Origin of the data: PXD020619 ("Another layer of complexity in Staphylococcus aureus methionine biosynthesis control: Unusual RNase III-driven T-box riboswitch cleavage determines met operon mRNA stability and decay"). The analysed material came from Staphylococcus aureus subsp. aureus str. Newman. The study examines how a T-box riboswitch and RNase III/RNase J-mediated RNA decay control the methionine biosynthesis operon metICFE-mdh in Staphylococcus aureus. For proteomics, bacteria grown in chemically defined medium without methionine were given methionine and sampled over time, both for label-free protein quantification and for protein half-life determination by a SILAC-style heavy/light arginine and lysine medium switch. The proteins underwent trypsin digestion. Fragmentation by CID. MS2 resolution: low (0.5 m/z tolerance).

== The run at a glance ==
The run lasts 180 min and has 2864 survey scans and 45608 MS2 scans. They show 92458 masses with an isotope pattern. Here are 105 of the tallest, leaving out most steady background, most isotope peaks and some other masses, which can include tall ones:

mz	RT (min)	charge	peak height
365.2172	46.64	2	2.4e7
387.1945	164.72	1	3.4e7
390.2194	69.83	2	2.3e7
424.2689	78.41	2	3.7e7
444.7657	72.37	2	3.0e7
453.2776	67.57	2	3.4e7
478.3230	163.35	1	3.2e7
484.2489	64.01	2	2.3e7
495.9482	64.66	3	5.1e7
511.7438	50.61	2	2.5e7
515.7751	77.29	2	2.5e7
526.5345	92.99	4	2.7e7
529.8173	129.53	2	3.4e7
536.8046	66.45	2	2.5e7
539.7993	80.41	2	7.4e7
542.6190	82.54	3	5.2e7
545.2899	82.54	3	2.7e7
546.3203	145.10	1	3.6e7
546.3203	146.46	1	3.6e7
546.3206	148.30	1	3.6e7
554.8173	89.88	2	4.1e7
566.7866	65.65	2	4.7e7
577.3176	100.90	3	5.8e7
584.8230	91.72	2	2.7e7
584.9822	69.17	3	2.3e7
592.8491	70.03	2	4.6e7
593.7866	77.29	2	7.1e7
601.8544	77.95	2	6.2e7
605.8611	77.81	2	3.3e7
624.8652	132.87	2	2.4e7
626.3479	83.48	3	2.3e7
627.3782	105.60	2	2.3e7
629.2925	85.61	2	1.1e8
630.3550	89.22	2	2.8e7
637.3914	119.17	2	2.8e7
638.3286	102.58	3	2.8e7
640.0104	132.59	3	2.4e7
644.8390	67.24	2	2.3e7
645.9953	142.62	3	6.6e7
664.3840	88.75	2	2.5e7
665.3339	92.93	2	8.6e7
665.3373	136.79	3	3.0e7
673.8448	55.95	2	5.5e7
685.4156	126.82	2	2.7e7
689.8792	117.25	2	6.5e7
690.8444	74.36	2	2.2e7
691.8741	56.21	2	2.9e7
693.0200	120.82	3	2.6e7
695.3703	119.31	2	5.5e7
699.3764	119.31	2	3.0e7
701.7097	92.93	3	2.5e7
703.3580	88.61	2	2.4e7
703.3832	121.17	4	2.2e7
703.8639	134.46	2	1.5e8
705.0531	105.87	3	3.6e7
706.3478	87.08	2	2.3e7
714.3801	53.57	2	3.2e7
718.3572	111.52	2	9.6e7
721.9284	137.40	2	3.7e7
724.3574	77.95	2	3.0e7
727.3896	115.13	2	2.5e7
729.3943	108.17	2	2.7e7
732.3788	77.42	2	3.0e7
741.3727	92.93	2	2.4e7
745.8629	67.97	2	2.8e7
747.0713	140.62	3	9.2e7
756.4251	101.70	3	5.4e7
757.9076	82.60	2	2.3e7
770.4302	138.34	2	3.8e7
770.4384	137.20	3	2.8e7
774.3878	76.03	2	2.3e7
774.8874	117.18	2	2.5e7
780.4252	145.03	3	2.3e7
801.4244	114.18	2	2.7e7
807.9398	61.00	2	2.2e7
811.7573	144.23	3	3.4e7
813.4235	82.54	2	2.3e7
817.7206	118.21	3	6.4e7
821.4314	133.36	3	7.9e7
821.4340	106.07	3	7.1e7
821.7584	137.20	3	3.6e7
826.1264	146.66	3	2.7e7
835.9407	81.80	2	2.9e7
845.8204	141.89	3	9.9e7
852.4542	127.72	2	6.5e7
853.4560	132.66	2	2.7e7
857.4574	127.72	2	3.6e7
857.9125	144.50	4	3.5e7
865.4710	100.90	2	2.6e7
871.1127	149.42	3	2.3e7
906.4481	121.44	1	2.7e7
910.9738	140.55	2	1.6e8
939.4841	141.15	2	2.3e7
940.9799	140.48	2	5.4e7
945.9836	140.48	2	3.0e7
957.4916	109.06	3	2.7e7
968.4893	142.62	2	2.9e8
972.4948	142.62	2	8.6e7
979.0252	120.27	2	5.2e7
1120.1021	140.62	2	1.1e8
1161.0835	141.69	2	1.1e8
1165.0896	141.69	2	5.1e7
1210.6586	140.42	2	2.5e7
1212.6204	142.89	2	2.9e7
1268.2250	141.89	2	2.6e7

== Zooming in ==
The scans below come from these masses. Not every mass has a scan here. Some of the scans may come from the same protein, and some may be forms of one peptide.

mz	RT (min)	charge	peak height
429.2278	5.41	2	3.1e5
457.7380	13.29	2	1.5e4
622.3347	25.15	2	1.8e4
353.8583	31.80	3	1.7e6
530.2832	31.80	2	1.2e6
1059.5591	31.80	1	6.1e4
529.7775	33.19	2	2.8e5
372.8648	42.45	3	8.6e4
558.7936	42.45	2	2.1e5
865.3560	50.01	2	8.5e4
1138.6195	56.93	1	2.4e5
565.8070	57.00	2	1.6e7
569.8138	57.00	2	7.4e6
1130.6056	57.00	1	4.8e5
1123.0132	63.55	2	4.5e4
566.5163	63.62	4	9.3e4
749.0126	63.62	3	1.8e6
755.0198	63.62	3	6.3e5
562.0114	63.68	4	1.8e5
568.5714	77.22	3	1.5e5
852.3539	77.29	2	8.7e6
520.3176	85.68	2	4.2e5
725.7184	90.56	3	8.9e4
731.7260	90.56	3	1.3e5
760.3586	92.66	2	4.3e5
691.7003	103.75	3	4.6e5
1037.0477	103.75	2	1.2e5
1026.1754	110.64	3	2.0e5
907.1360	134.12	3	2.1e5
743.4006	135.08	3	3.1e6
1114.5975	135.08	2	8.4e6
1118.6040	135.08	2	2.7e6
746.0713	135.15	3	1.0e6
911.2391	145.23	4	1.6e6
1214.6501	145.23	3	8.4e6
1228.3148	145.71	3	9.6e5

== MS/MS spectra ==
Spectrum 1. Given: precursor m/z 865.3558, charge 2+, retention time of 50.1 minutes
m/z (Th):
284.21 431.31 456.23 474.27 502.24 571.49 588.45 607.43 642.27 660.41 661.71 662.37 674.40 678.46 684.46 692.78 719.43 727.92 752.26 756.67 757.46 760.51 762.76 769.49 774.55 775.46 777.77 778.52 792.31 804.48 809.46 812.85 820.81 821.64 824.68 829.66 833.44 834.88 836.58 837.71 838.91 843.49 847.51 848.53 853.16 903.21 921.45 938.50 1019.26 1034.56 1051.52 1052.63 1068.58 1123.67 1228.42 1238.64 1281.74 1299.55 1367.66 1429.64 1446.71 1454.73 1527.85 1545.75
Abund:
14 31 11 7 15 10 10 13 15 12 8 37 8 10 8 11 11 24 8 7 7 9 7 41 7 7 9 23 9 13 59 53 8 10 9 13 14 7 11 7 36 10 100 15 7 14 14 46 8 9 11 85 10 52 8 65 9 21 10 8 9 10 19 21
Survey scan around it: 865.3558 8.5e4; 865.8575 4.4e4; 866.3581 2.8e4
Fragment ions: {"1052.63": "y8", "1238.64": "y10", "809.46": "y6", "1123.67": "y9", "938.50": "y7", "769.49": "y13-H2O++", "662.37": "y5", "431.31": "y3", "727.92": "y12++", "778.52": "y13++", "1545.75": "b14", "1299.55": "b12", "502.24": "y4", "921.45": "b9", "284.21": "y2", "607.43": "b6", "660.41": "b7-H2O", "1051.52": "b10-NH3", "1068.58": "b10", "1367.66": "y11", "1454.73": "y12", "678.46": "b7", "792.31": "b8", "1446.71": "b13", "1034.56": "y8-H2O", "684.46": "y11++", "1228.42": "b11", "1429.64": "b13-NH3", "775.46": "b8-NH3", "774.55": "b8-H2O", "474.27": "b5-H2O"}
Peptide: SSTSEDANEM(+15.99)C(+57.02)AFVR(+10.01)
Certainty: confident, 99%
Source protein: Triosephosphate isomerase (tpiA, A6QF83)

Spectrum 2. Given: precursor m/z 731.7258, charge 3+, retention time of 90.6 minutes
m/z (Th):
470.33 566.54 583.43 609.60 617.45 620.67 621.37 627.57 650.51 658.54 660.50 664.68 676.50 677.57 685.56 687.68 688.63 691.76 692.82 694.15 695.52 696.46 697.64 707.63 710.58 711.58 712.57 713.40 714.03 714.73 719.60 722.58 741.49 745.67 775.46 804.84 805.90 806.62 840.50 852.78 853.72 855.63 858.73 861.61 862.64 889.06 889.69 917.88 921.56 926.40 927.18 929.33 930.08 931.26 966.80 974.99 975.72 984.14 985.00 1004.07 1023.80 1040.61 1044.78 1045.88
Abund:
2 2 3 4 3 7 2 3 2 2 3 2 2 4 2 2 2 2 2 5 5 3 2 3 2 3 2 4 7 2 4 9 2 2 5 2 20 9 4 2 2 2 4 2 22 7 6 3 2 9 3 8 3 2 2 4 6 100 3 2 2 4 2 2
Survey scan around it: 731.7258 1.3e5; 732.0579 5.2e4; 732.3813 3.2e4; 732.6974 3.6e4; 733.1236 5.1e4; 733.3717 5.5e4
Fragment ions: {"984.14": "y18++", "862.64": "y16++", "805.90": "y15++", "926.40": "y17++", "840.50": "b7"}
Peptide: IIDQLEQLGYVSSANGSK(+8.01)PR(+10.01)
Certainty: confident, 99%
Source protein: FtsK/SpoIIIE (DNA translocase stage III) family protein (NWMN_1634, A0A0H3K908)

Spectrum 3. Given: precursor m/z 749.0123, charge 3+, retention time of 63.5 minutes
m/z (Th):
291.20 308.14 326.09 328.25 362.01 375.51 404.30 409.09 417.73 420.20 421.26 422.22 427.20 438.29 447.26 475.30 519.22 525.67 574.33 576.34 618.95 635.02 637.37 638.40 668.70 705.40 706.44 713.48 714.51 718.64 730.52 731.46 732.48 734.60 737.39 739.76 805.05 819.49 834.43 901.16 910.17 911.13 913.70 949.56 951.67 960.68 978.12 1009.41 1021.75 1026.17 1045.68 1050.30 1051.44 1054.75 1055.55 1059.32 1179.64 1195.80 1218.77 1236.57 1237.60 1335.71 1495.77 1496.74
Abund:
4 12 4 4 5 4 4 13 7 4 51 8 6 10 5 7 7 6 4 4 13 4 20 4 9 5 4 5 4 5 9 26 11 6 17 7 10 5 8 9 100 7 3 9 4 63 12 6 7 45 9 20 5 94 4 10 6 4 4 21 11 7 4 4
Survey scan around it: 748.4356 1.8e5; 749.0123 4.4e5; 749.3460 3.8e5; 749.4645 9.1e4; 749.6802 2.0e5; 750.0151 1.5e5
Fragment ions: {"910.17": "y16++", "1054.75": "y19++", "960.68": "y17++", "1026.17": "y18++", "1236.57": "y11", "1050.30": "y9 or b19++", "637.37": "b6", "618.95": "y11++", "409.09": "b4-H2O", "978.12": "b17++", "308.14": "b3-H2O", "1237.60": "y11 M+1", "805.05": "y14++", "901.16": "y16-H2O++", "668.70": "y12++", "1045.68": "y19-H2O++", "949.56": "y8", "834.43": "y7", "1021.75": "b18++", "417.73": "y7++", "475.30": "y8++", "1335.71": "y12", "427.20": "b4", "1009.41": "b9", "1179.64": "y10", "705.40": "y6", "326.09": "b3", "1495.77": "y13", "1496.74": "y13 M+1", "291.20": "y3", "638.40": "b6 M+1", "576.34": "y5", "420.20": "y4", "913.70": "b16++"}
Peptide: HGMTPIIC(+57.02)VGETDEERESGK
Certainty: confident, 99%
Source protein: Triosephosphate isomerase (tpiA, A6QF83)

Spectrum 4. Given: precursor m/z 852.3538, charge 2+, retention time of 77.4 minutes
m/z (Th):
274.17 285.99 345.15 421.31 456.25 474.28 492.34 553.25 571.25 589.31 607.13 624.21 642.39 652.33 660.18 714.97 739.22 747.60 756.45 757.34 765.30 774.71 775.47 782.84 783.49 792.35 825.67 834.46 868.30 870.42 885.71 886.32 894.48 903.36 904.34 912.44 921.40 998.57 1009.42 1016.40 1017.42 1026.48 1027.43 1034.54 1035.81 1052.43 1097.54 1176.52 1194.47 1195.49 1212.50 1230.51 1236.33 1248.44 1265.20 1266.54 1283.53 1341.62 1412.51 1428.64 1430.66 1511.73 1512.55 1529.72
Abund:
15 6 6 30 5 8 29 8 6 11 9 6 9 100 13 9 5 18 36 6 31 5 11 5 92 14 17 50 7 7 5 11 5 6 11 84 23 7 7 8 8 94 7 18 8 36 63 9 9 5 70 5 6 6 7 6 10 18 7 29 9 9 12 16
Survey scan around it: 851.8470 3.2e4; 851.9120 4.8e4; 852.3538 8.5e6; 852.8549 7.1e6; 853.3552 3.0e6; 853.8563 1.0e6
Compared with scan 1, the neutral mass is about 26.00 Da lighter. Recurring here: scan 1's b8 and b9. Moved by the same mass: scan 1's y6 to 783.49, y7 to 912.44, y8 to 1026.48, y9 to 1097.54, y11 to 1341.62.
Fragment ions: {"652.33": "y5", "1026.48": "y8", "783.49": "y6", "912.44": "y7", "1212.50": "y10 or b11", "1097.54": "y9", "1052.43": "b10", "756.45": "y13-H2O++", "765.30": "y13++ or y6-H2O", "421.31": "y3", "1428.64": "y12", "492.34": "y4 or b5", "921.40": "b9", "1034.54": "b10-H2O", "1341.62": "y11", "1529.72": "y13", "274.17": "y2", "792.35": "b8", "1512.55": "b14-NH3", "589.31": "b6-H2O", "904.34": "b9-NH3", "1283.53": "b12", "607.13": "b6 or y10++", "1511.73": "y13-H2O or b14-H2O", "714.97": "y12++", "1194.47": "b11-H2O", "1430.66": "b13", "474.28": "b5-H2O", "1027.43": "y8 M+1", "1412.51": "b13-H2O", "1009.42": "y8-NH3", "903.36": "b9-H2O", "345.15": "b4-H2O", "1266.54": "b12-NH3", "894.48": "y7-H2O"}
Peptide: SSTSEDANEMC(+57.02)AFVR
Certainty: confident, 99%
Source protein: Triosephosphate isomerase (tpiA, A6QF83)

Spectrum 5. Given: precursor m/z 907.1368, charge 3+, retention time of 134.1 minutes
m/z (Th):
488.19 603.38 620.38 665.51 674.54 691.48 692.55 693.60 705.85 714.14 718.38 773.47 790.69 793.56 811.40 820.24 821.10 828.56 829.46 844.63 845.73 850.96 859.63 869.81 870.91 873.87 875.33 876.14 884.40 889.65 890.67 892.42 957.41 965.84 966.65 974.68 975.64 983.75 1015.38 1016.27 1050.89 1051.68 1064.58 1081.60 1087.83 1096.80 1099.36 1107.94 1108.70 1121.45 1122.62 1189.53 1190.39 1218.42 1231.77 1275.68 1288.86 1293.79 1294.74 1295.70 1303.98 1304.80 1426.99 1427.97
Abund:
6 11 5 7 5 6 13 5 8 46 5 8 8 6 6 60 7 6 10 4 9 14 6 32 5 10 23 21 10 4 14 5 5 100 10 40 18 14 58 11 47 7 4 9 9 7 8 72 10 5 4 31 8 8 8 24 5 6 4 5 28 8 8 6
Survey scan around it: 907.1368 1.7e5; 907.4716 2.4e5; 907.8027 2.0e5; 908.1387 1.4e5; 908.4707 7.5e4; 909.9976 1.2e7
Fragment ions: {"965.84": "y16++", "1107.94": "y19++", "820.24": "y14++", "1015.38": "y17++", "1050.89": "y18++", "714.14": "y12++", "974.68": "y8", "869.81": "y23+++", "1189.53": "y20++", "1303.98": "y23++", "975.64": "y8 M+1", "692.55": "y5", "603.38": "b6-NH3", "884.40": "y15++", "873.87": "b16++", "1081.60": "b10", "1087.83": "y9", "1218.42": "y21++", "1426.99": "y12", "665.51": "y11++", "1427.97": "y12 M+1", "691.48": "b7", "693.60": "y5 M+1", "620.38": "b6"}
Peptide: LGNGYN(+0.98)AVYQPDPNKLPNAVFWLK
Certainty: possible, 60%
Next best: LGN(+0.98)GYNAVYQPDPNKLPNAVFWLK, unlikely, 25%; LGNGYNAVYQ(+0.98)PDPNKLPNAVFWLK, unlikely, 5%
The site of the modification is ambiguous.
Source protein: Na+/alanine symporter family protein (NWMN_0883, A0A0H3K7V2)

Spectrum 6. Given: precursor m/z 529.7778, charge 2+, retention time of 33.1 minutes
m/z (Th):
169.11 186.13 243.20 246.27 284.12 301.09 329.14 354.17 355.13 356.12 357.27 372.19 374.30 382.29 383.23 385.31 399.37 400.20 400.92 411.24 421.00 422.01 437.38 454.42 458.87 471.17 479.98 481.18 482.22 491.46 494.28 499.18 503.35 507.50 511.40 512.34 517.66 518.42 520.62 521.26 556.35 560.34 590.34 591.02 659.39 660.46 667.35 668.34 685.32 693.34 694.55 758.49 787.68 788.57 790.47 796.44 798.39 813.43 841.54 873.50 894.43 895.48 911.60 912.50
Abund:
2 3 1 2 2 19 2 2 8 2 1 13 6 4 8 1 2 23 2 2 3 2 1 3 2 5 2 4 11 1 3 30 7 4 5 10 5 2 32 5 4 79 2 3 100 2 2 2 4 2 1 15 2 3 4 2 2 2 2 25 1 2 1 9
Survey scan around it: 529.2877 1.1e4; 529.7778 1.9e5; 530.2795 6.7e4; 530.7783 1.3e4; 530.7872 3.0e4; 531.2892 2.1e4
Fragment ions: {"659.39": "y6", "560.34": "y5", "520.62": "precursor-H2O++", "499.18": "b5", "873.50": "y8", "400.20": "b4", "301.09": "b3", "758.49": "y7", "372.19": "a4", "482.22": "b5-NH3", "912.50": "b9", "383.23": "b4-NH3", "503.35": "y4", "374.30": "y3", "481.18": "b5-H2O", "556.35": "b6", "685.32": "b7", "382.29": "b4-H2O", "186.13": "b2", "494.28": "y9++", "668.34": "b7-NH3", "813.43": "b8", "660.46": "y6 M+1"}
Peptide: ANDVVGEQVK
Certainty: confident, 99%
Source protein: Triosephosphate isomerase (tpiA, A6QF83)

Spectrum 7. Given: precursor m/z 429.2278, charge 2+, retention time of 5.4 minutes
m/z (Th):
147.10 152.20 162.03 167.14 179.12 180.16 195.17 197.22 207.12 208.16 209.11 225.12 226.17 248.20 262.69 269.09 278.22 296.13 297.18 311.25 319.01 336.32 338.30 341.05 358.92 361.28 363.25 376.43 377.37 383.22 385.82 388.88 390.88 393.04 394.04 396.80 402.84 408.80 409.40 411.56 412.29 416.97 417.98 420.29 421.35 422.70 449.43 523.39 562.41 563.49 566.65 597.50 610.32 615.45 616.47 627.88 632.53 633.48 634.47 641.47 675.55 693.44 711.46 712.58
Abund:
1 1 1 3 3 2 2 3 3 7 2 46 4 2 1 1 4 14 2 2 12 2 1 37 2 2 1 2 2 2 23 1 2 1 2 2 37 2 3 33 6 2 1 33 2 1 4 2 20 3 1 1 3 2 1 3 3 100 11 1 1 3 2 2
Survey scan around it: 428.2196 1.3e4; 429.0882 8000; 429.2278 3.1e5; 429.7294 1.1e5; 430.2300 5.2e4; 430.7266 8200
Fragment ions: {"633.48": "y6", "225.12": "b2", "420.29": "precursor-H2O++", "385.82": "y7++", "562.41": "y5", "296.13": "b3", "634.47": "y6 M+1", "449.43": "y4", "278.22": "b3-H2O", "207.12": "b2-H2O", "610.32": "b6", "197.22": "a2", "693.44": "b7-H2O", "563.49": "y5 M+1", "409.40": "b4"}
Peptide: SHALNSTK
Certainty: confident, 99%
Source protein: Large ribosomal subunit protein bL28 (rpmB, A6QGC4)

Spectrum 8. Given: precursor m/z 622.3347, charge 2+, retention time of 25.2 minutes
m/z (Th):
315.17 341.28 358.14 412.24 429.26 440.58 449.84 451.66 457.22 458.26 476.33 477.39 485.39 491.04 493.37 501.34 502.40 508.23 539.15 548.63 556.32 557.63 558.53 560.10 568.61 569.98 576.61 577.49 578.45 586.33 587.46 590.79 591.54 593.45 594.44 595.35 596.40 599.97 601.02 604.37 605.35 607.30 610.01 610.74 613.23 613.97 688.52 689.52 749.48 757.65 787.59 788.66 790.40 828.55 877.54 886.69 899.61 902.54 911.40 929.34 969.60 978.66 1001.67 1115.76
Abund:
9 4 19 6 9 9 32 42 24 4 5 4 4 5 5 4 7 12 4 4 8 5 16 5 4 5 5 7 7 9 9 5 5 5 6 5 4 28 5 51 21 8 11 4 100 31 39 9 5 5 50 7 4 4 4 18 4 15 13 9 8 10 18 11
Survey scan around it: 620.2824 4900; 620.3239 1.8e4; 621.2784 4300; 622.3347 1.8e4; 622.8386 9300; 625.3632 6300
Fragment ions: {"613.23": "precursor-H2O++", "787.59": "y7", "688.52": "y6", "457.22": "b4", "358.14": "b3", "1001.67": "y9", "886.69": "y8", "558.53": "y10++", "1115.76": "y10", "429.26": "a4", "689.52": "y6 M+1", "969.60": "b9", "556.32": "b5", "502.40": "y4", "788.66": "y7 M+1", "458.26": "b4 M+1", "485.39": "y4-NH3", "341.28": "b3-NH3"}
Peptide: (+57.02)-ANDVVGEQVKK
Certainty: probable, 85%
Source protein: Triosephosphate isomerase (tpiA, A6QF83)

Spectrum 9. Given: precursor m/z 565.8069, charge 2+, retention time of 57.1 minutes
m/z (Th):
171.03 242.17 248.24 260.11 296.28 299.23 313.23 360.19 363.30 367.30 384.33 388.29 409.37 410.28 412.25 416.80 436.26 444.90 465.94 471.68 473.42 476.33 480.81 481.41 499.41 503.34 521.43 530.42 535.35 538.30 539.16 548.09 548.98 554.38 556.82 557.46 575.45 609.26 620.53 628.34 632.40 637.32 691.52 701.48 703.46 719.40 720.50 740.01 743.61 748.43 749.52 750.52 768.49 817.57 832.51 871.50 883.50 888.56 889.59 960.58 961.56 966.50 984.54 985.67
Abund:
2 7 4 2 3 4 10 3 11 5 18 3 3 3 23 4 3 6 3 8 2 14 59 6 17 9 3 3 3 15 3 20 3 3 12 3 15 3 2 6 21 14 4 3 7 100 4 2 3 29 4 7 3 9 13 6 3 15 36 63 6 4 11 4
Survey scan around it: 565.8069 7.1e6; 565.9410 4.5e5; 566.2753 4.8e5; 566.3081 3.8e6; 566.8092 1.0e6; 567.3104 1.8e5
Fragment ions: {"719.40": "y6", "960.58": "y9", "480.81": "y9++", "889.59": "y8", "412.25": "b5", "632.40": "y5", "384.33": "a5", "499.41": "b6", "832.51": "y7", "556.82": "precursor-H2O++", "984.54": "b10", "503.34": "y4", "242.17": "b3", "628.34": "b7", "481.41": "b6-H2O", "961.56": "y9 M+1", "966.50": "b10-H2O", "299.23": "b4", "720.50": "y6 M+1", "416.80": "y7++", "985.67": "b10 M+1", "530.42": "y10++", "701.48": "y6-H2O", "388.29": "y3", "260.11": "y2"}
Peptide: AVAGLSEDQLK
Certainty: confident, 99%
Source protein: Triosephosphate isomerase (tpiA, A6QF83)

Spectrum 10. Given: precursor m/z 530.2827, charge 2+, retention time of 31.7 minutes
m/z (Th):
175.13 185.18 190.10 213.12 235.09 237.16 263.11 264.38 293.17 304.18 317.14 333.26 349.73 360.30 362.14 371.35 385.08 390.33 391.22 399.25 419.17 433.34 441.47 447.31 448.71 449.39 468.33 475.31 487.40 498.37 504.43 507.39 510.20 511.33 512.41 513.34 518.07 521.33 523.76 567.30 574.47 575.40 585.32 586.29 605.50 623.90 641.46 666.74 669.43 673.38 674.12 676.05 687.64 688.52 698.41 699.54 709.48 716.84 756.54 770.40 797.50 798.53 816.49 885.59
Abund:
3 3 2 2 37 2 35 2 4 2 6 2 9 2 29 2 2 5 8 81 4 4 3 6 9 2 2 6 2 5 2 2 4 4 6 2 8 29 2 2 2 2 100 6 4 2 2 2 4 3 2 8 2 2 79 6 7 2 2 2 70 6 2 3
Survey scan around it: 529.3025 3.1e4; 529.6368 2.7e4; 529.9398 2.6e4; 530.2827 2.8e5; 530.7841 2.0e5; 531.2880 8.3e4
Fragment ions: {"585.32": "y5", "399.25": "y7++", "698.41": "y6", "797.50": "y7", "235.09": "a2", "263.11": "b2", "362.14": "b3", "521.33": "precursor-H2O++", "448.71": "y8++", "349.73": "y6++", "391.22": "y3", "447.31": "a4", "798.53": "y7 M+1", "475.31": "b4", "699.54": "y6 M+1", "586.29": "y5 M+1", "669.43": "b6", "511.33": "y4-NH3", "293.17": "y5++", "510.20": "y4-H2O", "175.13": "y1", "885.59": "b8", "567.30": "y5-H2O"}
Peptide: YVVIGHSER
Certainty: confident, 99%
Source protein: Triosephosphate isomerase (tpiA, A6QF83)

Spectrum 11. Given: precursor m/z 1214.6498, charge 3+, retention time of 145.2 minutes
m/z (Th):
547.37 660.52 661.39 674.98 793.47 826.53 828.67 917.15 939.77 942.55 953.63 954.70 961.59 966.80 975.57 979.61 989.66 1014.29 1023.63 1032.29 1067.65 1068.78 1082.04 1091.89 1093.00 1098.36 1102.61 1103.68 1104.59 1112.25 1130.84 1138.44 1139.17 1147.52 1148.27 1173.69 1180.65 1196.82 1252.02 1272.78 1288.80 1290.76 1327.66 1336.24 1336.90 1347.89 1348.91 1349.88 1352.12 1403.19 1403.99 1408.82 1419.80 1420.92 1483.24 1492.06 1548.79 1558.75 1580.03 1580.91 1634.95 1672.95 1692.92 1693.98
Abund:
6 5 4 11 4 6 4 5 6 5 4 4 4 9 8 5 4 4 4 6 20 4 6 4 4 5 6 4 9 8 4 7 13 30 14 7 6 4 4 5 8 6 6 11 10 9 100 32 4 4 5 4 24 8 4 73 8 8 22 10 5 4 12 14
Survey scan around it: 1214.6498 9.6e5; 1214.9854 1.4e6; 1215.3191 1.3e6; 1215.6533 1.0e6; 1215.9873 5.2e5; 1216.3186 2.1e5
Fragment ions: {"1348.91": "y13", "1492.06": "y28++", "1349.88": "y13 M+1", "1147.52": "b21++", "1419.80": "y14", "1580.03": "y15", "1067.65": "y10", "1693.98": "y16 M+1", "1692.92": "y16", "674.98": "y13++", "1336.24": "y25++", "1580.91": "y15 M+1", "966.80": "b18-H2O++", "1420.92": "y14 M+1", "1112.25": "b20++", "975.57": "b18++", "1548.79": "y29++", "826.53": "y8", "1032.29": "b19++", "547.37": "b5", "1180.65": "y11", "1634.95": "b15", "660.52": "b6", "953.63": "b9-H2O", "1408.82": "b26++", "1352.12": "b25++"}
Peptide: DFVNALPTLPDSK(+8.01)EVESVIC(+57.02)APAIQLDALTTAVK(+8.01)
Certainty: probable, 90%
Source protein: Triosephosphate isomerase (tpiA, A6QF83)

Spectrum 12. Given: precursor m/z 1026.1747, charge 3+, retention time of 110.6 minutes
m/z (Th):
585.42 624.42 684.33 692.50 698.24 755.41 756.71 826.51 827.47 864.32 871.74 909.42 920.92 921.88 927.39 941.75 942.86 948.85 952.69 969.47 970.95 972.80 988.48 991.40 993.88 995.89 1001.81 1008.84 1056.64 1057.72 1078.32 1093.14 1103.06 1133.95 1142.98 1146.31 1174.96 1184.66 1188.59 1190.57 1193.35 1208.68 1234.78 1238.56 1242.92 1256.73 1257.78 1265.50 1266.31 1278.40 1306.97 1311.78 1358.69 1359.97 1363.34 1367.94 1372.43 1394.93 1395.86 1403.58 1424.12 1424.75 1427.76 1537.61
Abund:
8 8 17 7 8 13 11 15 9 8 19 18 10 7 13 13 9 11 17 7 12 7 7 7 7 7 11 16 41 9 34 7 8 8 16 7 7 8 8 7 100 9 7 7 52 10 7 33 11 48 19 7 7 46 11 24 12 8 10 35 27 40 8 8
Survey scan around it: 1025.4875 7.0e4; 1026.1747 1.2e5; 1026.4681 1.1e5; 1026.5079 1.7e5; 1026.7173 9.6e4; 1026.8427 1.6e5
Fragment ions: {"1193.35": "y21++", "1242.92": "y22++", "1278.40": "y23++", "1359.97": "y24++", "1056.64": "y9", "1403.58": "b25++", "1078.32": "y19++", "1424.12": "y25++", "1367.94": "b24++", "952.69": "b17-H2O++", "1142.98": "y20++", "941.75": "y8", "970.95": "y17++", "920.92": "y16++", "1256.73": "y11", "942.86": "y8 M+1", "1208.68": "a11", "1057.72": "y9 M+1", "585.42": "y5", "864.32": "y15++", "698.24": "y6", "991.40": "b9-H2O", "692.50": "b6", "1358.69": "b24-H2O++", "1238.56": "y11-H2O", "1257.78": "y11 M+1"}
Peptide: TQEYAVTESQVNNIDKTVDNEIELAPR
Certainty: confident, 99%
Source protein: FtsK/SpoIIIE (DNA translocase stage III) family protein (NWMN_1634, A0A0H3K908)

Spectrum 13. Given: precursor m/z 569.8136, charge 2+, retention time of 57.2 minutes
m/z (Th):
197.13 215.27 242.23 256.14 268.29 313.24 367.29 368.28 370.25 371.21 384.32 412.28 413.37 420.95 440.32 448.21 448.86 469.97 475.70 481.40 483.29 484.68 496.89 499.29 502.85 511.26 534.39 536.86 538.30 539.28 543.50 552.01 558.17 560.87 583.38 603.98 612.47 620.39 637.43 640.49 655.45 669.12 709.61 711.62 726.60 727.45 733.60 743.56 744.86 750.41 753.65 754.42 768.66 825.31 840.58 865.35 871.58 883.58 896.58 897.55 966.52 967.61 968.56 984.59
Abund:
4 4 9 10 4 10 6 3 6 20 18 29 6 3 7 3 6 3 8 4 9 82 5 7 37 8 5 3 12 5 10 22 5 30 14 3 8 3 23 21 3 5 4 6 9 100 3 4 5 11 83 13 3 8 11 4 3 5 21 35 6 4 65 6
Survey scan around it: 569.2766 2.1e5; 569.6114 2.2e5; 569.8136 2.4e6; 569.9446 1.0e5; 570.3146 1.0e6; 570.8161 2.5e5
Compared with scan 9, this peptide measures about 8.01 Da heavier. The peaks in common include that scan's b3, b5, b6 and b10. Shifted by that mass: scan 9's y2 to 268.29, y4 to 511.26, y5 to 640.49, y6 to 727.45, y7 to 840.58.
Fragment ions: {"727.45": "y6", "484.68": "y9++", "968.56": "y9", "897.55": "y8", "560.87": "precursor-H2O++", "412.28": "b5", "640.49": "y5", "384.32": "a5", "840.58": "y7", "242.23": "b3", "511.26": "y4", "499.29": "b6", "966.52": "b10-H2O", "984.59": "b10", "413.37": "b5 M+1", "534.39": "y10++", "481.40": "b6-H2O", "743.56": "b8", "268.29": "y2", "871.58": "b9"}
Peptide: AVAGLSEDQLK(+8.01)
Certainty: confident, 99%
Source protein: Triosephosphate isomerase (tpiA, A6QF83)

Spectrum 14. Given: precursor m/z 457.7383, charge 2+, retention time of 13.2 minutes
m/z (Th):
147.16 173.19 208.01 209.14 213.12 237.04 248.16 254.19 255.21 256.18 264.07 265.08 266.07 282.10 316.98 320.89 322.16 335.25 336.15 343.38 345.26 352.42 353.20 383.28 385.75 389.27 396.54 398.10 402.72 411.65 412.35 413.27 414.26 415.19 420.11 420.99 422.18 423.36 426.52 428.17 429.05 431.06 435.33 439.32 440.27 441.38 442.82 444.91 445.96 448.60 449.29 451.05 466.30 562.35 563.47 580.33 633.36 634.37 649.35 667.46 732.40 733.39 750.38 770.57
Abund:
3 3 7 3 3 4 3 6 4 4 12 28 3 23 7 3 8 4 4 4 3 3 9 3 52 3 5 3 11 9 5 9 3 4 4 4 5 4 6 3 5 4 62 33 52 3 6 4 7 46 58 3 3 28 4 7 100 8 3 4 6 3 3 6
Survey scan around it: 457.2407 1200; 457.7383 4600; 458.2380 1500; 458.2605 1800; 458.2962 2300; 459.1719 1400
Compared with scan 7, this peptide measures about 57.02 Da heavier. Shared peaks include that scan's y4, y5, y6 and y7++. Moved by the same mass: that scan's b2 to 282.10, b3 to 353.20, b4 to 466.30, b6 to 667.46.
Fragment ions: {"633.36": "y6", "449.29": "y4", "385.75": "y7++", "448.60": "precursor-H2O++", "562.35": "y5", "282.10": "b2", "264.07": "b2-H2O", "353.20": "b3", "634.37": "y6 M+1", "580.33": "b5", "254.19": "a2", "667.46": "b6", "563.47": "y5 M+1", "466.30": "b4", "147.16": "y1", "649.35": "b6-H2O", "750.38": "b7-H2O", "248.16": "y2"}
Peptide: (+57.02)-SHALNSTK
Certainty: likely, 75%
Next best: SH(+57.02)ALNSTK, unlikely, 10%
The site of the modification is ambiguous.
Source protein: Large ribosomal subunit protein bL28 (rpmB, A6QGC4)

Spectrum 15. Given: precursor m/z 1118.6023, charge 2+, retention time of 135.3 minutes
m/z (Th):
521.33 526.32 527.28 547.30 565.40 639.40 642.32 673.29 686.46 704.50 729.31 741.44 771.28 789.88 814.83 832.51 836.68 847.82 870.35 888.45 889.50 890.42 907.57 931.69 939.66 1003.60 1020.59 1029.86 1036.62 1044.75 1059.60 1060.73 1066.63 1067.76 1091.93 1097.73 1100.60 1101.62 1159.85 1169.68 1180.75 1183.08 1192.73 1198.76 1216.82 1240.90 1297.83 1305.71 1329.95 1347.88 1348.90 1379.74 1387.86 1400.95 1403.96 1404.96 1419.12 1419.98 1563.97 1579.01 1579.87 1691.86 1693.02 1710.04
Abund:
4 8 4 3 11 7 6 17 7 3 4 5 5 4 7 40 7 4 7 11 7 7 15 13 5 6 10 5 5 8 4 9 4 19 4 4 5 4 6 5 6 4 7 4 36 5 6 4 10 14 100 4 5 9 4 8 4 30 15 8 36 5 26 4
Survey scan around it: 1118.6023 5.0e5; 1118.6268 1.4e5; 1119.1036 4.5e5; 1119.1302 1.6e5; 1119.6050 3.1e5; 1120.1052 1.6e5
Compared with scan 11, this peptide measures about 1405.74 Da lighter. The peaks in common include that scan's y10, y11, y13, y14, y15 and y16.
Fragment ions: {"1348.90": "y13", "1579.87": "y15", "1419.98": "y14", "1693.02": "y16", "1067.76": "y10", "888.45": "b8", "526.32": "b5-H2O", "1579.01": "b15-H2O", "870.35": "b8-H2O", "889.50": "b8 M+1", "639.40": "b6-H2O", "1297.83": "b12", "1180.75": "y11", "1169.68": "b11", "939.66": "y9", "1691.86": "b16-H2O", "1710.04": "b16"}
Peptide: EVESVIC(+57.02)APAIQLDALTTAVK(+8.01)
Certainty: probable, 90%
Source protein: Triosephosphate isomerase (tpiA, A6QF83)

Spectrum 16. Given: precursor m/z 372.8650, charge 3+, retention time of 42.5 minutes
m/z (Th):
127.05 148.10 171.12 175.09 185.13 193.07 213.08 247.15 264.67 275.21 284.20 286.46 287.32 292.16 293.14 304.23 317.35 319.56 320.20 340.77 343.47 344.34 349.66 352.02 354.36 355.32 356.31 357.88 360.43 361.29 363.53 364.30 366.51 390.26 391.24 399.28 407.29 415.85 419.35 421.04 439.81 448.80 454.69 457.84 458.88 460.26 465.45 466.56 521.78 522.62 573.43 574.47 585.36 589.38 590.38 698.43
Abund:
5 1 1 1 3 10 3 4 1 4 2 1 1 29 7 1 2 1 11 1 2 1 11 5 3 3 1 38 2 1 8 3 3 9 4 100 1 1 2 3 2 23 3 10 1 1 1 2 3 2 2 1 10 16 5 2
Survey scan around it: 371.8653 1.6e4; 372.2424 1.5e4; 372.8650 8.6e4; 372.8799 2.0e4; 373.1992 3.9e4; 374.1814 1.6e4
Against scan 10, the neutral mass is about 57.02 Da heavier. Shared peaks include that scan's y5, y6++, y7++ and y8++. Shifted by that mass: that scan's b2 to 320.20.
Fragment ions: {"399.28": "y7++", "292.16": "a2", "448.80": "y8++", "589.38": "b5", "320.20": "b2", "349.66": "y6++", "193.07": "a1", "585.36": "y5", "390.26": "y7-H2O++", "590.38": "b5 M+1"}
Peptide: (+57.02)-YVVIGHSER
Certainty: probable, 90%
Source protein: Triosephosphate isomerase (tpiA, A6QF83)

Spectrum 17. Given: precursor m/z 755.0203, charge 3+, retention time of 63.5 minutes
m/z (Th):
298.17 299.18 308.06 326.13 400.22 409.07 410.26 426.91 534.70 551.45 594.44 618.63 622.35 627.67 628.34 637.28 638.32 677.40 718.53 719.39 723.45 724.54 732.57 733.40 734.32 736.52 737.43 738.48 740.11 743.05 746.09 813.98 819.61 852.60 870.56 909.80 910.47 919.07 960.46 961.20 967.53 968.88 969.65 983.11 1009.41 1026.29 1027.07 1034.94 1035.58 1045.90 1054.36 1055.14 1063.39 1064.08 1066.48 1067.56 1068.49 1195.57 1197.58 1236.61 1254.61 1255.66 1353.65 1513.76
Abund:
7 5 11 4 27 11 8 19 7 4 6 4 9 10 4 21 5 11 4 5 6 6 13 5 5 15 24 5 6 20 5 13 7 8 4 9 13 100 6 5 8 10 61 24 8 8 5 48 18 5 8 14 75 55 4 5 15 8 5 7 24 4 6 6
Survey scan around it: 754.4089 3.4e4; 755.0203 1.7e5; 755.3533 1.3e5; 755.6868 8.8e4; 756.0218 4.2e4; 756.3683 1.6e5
Against scan 3, the neutral mass is about 18.02 Da heavier. The peaks in common include scan 3's b3, b6 and b9. Moved by the same mass, divided by the ion's charge: scan 3's y5 to 594.44, y6 to 723.45, y7 to 852.60, y7++ to 426.91, y8 to 967.53.
Fragment ions: {"919.07": "y16++", "1063.39": "y19++", "969.65": "y17++", "1034.94": "y18++", "400.22": "y10+++", "983.11": "b17++", "1254.61": "y11", "637.28": "b6", "426.91": "y7++", "1068.49": "y9", "1055.14": "b19++", "813.98": "y14++", "910.47": "b8", "308.06": "b3-H2O", "409.07": "b4-H2O", "677.40": "y12++", "627.67": "y11++", "852.60": "y7", "1009.41": "b9", "967.53": "y8", "1195.57": "b11", "1236.61": "y11-H2O", "534.70": "y9++", "298.17": "a3", "594.44": "y5", "1513.76": "y13", "960.46": "y17-H2O++", "723.45": "y6", "1353.65": "y12", "638.32": "b6 M+1", "1197.58": "y10", "1255.66": "y11 M+1", "870.56": "y15++", "326.13": "b3", "1066.48": "b10"}
Peptide: HGMTPIIC(+57.02)VGETDEER(+10.01)ESGK(+8.01)
Certainty: confident, 99%
Source protein: Triosephosphate isomerase (tpiA, A6QF83)

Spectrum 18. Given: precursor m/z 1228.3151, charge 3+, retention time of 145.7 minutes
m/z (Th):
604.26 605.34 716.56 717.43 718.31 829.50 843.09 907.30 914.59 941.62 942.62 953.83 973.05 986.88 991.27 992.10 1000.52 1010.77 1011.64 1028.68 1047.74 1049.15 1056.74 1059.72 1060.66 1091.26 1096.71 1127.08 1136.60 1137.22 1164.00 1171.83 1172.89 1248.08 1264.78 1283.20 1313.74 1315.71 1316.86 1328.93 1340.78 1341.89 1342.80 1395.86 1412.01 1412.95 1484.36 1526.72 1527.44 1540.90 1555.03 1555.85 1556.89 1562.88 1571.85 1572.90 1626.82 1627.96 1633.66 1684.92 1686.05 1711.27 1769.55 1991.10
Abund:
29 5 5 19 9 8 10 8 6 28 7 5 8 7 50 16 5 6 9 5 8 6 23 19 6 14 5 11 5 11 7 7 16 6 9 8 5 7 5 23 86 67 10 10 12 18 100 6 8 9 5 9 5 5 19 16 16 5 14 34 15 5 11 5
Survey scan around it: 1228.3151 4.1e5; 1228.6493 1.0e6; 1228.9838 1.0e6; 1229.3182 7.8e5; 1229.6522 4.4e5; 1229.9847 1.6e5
Fragment ions: no ion series assigned
Peptide: unknown

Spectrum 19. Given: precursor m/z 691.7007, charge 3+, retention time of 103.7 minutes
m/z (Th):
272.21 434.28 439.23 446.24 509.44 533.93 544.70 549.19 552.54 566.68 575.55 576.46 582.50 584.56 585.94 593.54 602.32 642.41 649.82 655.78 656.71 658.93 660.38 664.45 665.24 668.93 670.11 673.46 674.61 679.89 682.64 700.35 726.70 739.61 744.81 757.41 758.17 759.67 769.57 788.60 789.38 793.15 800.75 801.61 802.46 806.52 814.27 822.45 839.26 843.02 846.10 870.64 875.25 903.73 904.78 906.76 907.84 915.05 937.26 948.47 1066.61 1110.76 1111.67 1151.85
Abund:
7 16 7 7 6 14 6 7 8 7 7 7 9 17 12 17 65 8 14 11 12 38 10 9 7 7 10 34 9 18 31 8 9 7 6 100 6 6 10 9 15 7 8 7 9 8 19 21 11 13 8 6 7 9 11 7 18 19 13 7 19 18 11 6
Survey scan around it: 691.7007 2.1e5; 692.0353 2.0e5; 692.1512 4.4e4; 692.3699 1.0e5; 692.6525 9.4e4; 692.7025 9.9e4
Fragment ions: {"757.41": "y7", "602.32": "b11++", "658.93": "b12++", "814.27": "b15++", "593.54": "b11-H2O++", "649.82": "b12-H2O++", "937.26": "y17++", "660.38": "y6", "582.50": "y16+++", "566.68": "b10++", "446.24": "y4", "870.64": "y8"}
Peptide: TVQEAKDFVNALPTLPDSK
Certainty: probable, 90%
Source protein: Triosephosphate isomerase (tpiA, A6QF83)

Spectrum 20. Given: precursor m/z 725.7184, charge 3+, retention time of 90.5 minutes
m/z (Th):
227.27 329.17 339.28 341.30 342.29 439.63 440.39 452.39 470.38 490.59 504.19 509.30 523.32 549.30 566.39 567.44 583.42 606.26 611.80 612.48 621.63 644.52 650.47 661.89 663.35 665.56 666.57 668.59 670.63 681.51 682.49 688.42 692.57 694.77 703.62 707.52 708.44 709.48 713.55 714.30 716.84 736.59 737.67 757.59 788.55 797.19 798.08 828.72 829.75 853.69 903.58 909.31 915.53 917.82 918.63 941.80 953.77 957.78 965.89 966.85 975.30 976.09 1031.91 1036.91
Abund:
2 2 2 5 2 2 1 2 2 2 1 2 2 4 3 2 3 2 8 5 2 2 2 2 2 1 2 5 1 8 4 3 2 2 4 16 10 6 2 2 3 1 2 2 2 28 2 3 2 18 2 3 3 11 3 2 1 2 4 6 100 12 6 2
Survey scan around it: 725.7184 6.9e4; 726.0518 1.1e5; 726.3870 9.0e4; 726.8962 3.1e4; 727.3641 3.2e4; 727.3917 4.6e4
Against scan 2, this peptide measures about 18.02 Da lighter. Moved by the same mass, divided by the ion's charge: scan 2's y15++ to 797.19, y16++ to 853.69, y17++ to 917.82, y18++ to 975.30.
Fragment ions: {"975.30": "y18++", "797.19": "y15++", "853.69": "y16++", "917.82": "y17++", "611.80": "y12++", "668.59": "y13++", "566.39": "b5-NH3"}
Peptide: IIDQLEQLGYVSSANGSKPR
Certainty: probable, 90%
Source protein: FtsK/SpoIIIE (DNA translocase stage III) family protein (NWMN_1634, A0A0H3K908)

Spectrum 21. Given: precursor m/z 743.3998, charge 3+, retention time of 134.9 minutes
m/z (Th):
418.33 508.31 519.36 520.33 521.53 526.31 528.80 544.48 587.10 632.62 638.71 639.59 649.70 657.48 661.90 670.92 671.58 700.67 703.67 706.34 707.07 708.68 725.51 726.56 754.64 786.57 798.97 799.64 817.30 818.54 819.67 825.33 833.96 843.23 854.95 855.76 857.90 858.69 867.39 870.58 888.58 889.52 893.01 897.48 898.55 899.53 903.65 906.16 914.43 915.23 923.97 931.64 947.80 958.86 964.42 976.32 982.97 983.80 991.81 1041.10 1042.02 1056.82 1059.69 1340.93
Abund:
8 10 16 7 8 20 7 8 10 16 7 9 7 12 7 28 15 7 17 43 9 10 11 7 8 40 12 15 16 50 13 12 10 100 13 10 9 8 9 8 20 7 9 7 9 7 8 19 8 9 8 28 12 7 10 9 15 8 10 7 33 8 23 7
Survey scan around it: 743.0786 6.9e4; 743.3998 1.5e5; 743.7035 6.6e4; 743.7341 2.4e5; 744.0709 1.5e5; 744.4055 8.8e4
Relative to scan 15, this peptide measures about 8.01 Da lighter. Recurring here: scan 15's b8. Shifted by that mass: that scan's y9 to 931.64, y10 to 1059.69, y13 to 1340.93.
Fragment ions: {"843.23": "y16++", "818.54": "y8", "706.34": "b13++ or y14++", "786.57": "y15++", "1042.02": "b20++", "670.92": "y13++", "931.64": "y9", "1059.69": "y10", "526.31": "b5-H2O", "888.58": "b8", "906.16": "b17++", "703.67": "y7", "632.62": "y6", "519.36": "y5", "819.67": "y8 M+1", "798.97": "b15++", "947.80": "b18-H2O++", "657.48": "b6", "587.10": "y11++", "991.81": "y19-H2O++ or b19++", "754.64": "b14-H2O++", "418.33": "y4", "521.53": "y10-H2O++", "544.48": "b5", "870.58": "b8-H2O", "520.33": "y5 M+1", "1340.93": "y13", "528.80": "b10++", "649.70": "b12++", "889.52": "b8 M+1"}
Peptide: EVESVIC(+57.02)APAIQLDALTTAVK
Certainty: confident, 99%
Source protein: Triosephosphate isomerase (tpiA, A6QF83)

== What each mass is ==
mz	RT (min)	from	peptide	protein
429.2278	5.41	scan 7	SHALNSTK	rpmB
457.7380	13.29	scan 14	(+57.02)-SHALNSTK (site uncertain)	rpmB
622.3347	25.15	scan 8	(+57.02)-ANDVVGEQVKK	tpiA
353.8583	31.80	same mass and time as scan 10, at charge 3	YVVIGHSER	tpiA
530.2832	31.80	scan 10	YVVIGHSER	tpiA
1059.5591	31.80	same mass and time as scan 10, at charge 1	YVVIGHSER	tpiA
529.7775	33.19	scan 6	ANDVVGEQVK	tpiA
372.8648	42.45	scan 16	(+57.02)-YVVIGHSER	tpiA
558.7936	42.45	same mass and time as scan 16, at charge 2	(+57.02)-YVVIGHSER	tpiA
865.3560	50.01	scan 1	SSTSEDANEM(+15.99)C(+57.02)AFVR(+10.01)	tpiA
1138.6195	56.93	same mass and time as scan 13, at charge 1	AVAGLSEDQLK(+8.01)	tpiA
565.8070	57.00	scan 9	AVAGLSEDQLK	tpiA
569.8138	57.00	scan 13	AVAGLSEDQLK(+8.01)	tpiA
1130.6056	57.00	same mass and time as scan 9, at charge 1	AVAGLSEDQLK	tpiA
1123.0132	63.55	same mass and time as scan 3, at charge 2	HGMTPIIC(+57.02)VGETDEERESGK	tpiA
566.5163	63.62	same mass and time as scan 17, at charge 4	HGMTPIIC(+57.02)VGETDEER(+10.01)ESGK(+8.01)	tpiA
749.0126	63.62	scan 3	HGMTPIIC(+57.02)VGETDEERESGK	tpiA
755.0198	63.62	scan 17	HGMTPIIC(+57.02)VGETDEER(+10.01)ESGK(+8.01)	tpiA
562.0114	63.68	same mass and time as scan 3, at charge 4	HGMTPIIC(+57.02)VGETDEERESGK	tpiA
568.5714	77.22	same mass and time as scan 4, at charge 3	SSTSEDANEMC(+57.02)AFVR	tpiA
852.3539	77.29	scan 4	SSTSEDANEMC(+57.02)AFVR	tpiA
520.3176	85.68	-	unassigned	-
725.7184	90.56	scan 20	IIDQLEQLGYVSSANGSKPR	FtsK/SpoIIIE (DNA translocase stage III) family protein (A0A0H3K908)
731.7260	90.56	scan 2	IIDQLEQLGYVSSANGSK(+8.01)PR(+10.01)	FtsK/SpoIIIE (DNA translocase stage III) family protein (A0A0H3K908)
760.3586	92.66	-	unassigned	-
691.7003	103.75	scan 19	TVQEAKDFVNALPTLPDSK	tpiA
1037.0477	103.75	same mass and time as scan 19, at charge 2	TVQEAKDFVNALPTLPDSK	tpiA
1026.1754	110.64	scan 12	TQEYAVTESQVNNIDKTVDNEIELAPR	FtsK/SpoIIIE (DNA translocase stage III) family protein (A0A0H3K908)
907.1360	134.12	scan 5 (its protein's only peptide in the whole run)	LGNGYN(+0.98)AVYQPDPNKLPNAVFWLK (site uncertain)	Na+/alanine symporter family protein (A0A0H3K7V2) (rests on one peptide)
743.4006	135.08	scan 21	EVESVIC(+57.02)APAIQLDALTTAVK	tpiA
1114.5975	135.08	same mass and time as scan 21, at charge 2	EVESVIC(+57.02)APAIQLDALTTAVK	tpiA
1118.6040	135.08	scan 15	EVESVIC(+57.02)APAIQLDALTTAVK(+8.01)	tpiA
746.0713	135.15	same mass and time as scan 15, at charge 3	EVESVIC(+57.02)APAIQLDALTTAVK(+8.01)	tpiA
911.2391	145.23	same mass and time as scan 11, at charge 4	DFVNALPTLPDSK(+8.01)EVESVIC(+57.02)APAIQLDALTTAVK(+8.01)	tpiA
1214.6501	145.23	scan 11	DFVNALPTLPDSK(+8.01)EVESVIC(+57.02)APAIQLDALTTAVK(+8.01)	tpiA
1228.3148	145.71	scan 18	unassigned	-

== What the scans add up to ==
- Scans 1, 3, 4, 6, 8, 9, 10, 11, 13, 15, 16, 17, 19 and 21: 9 peptides of Triosephosphate isomerase (tpiA, A6QF83). These scans cover residues 15-54, 92-100, 121-162 and 179-193 of its 253 residues.
- Scans 2, 12 and 20: 2 peptides of FtsK/SpoIIIE (DNA translocase stage III) family protein (NWMN_1634, A0A0H3K908). These scans cover residues 505-531 and 1243-1262 of its 1274 residues.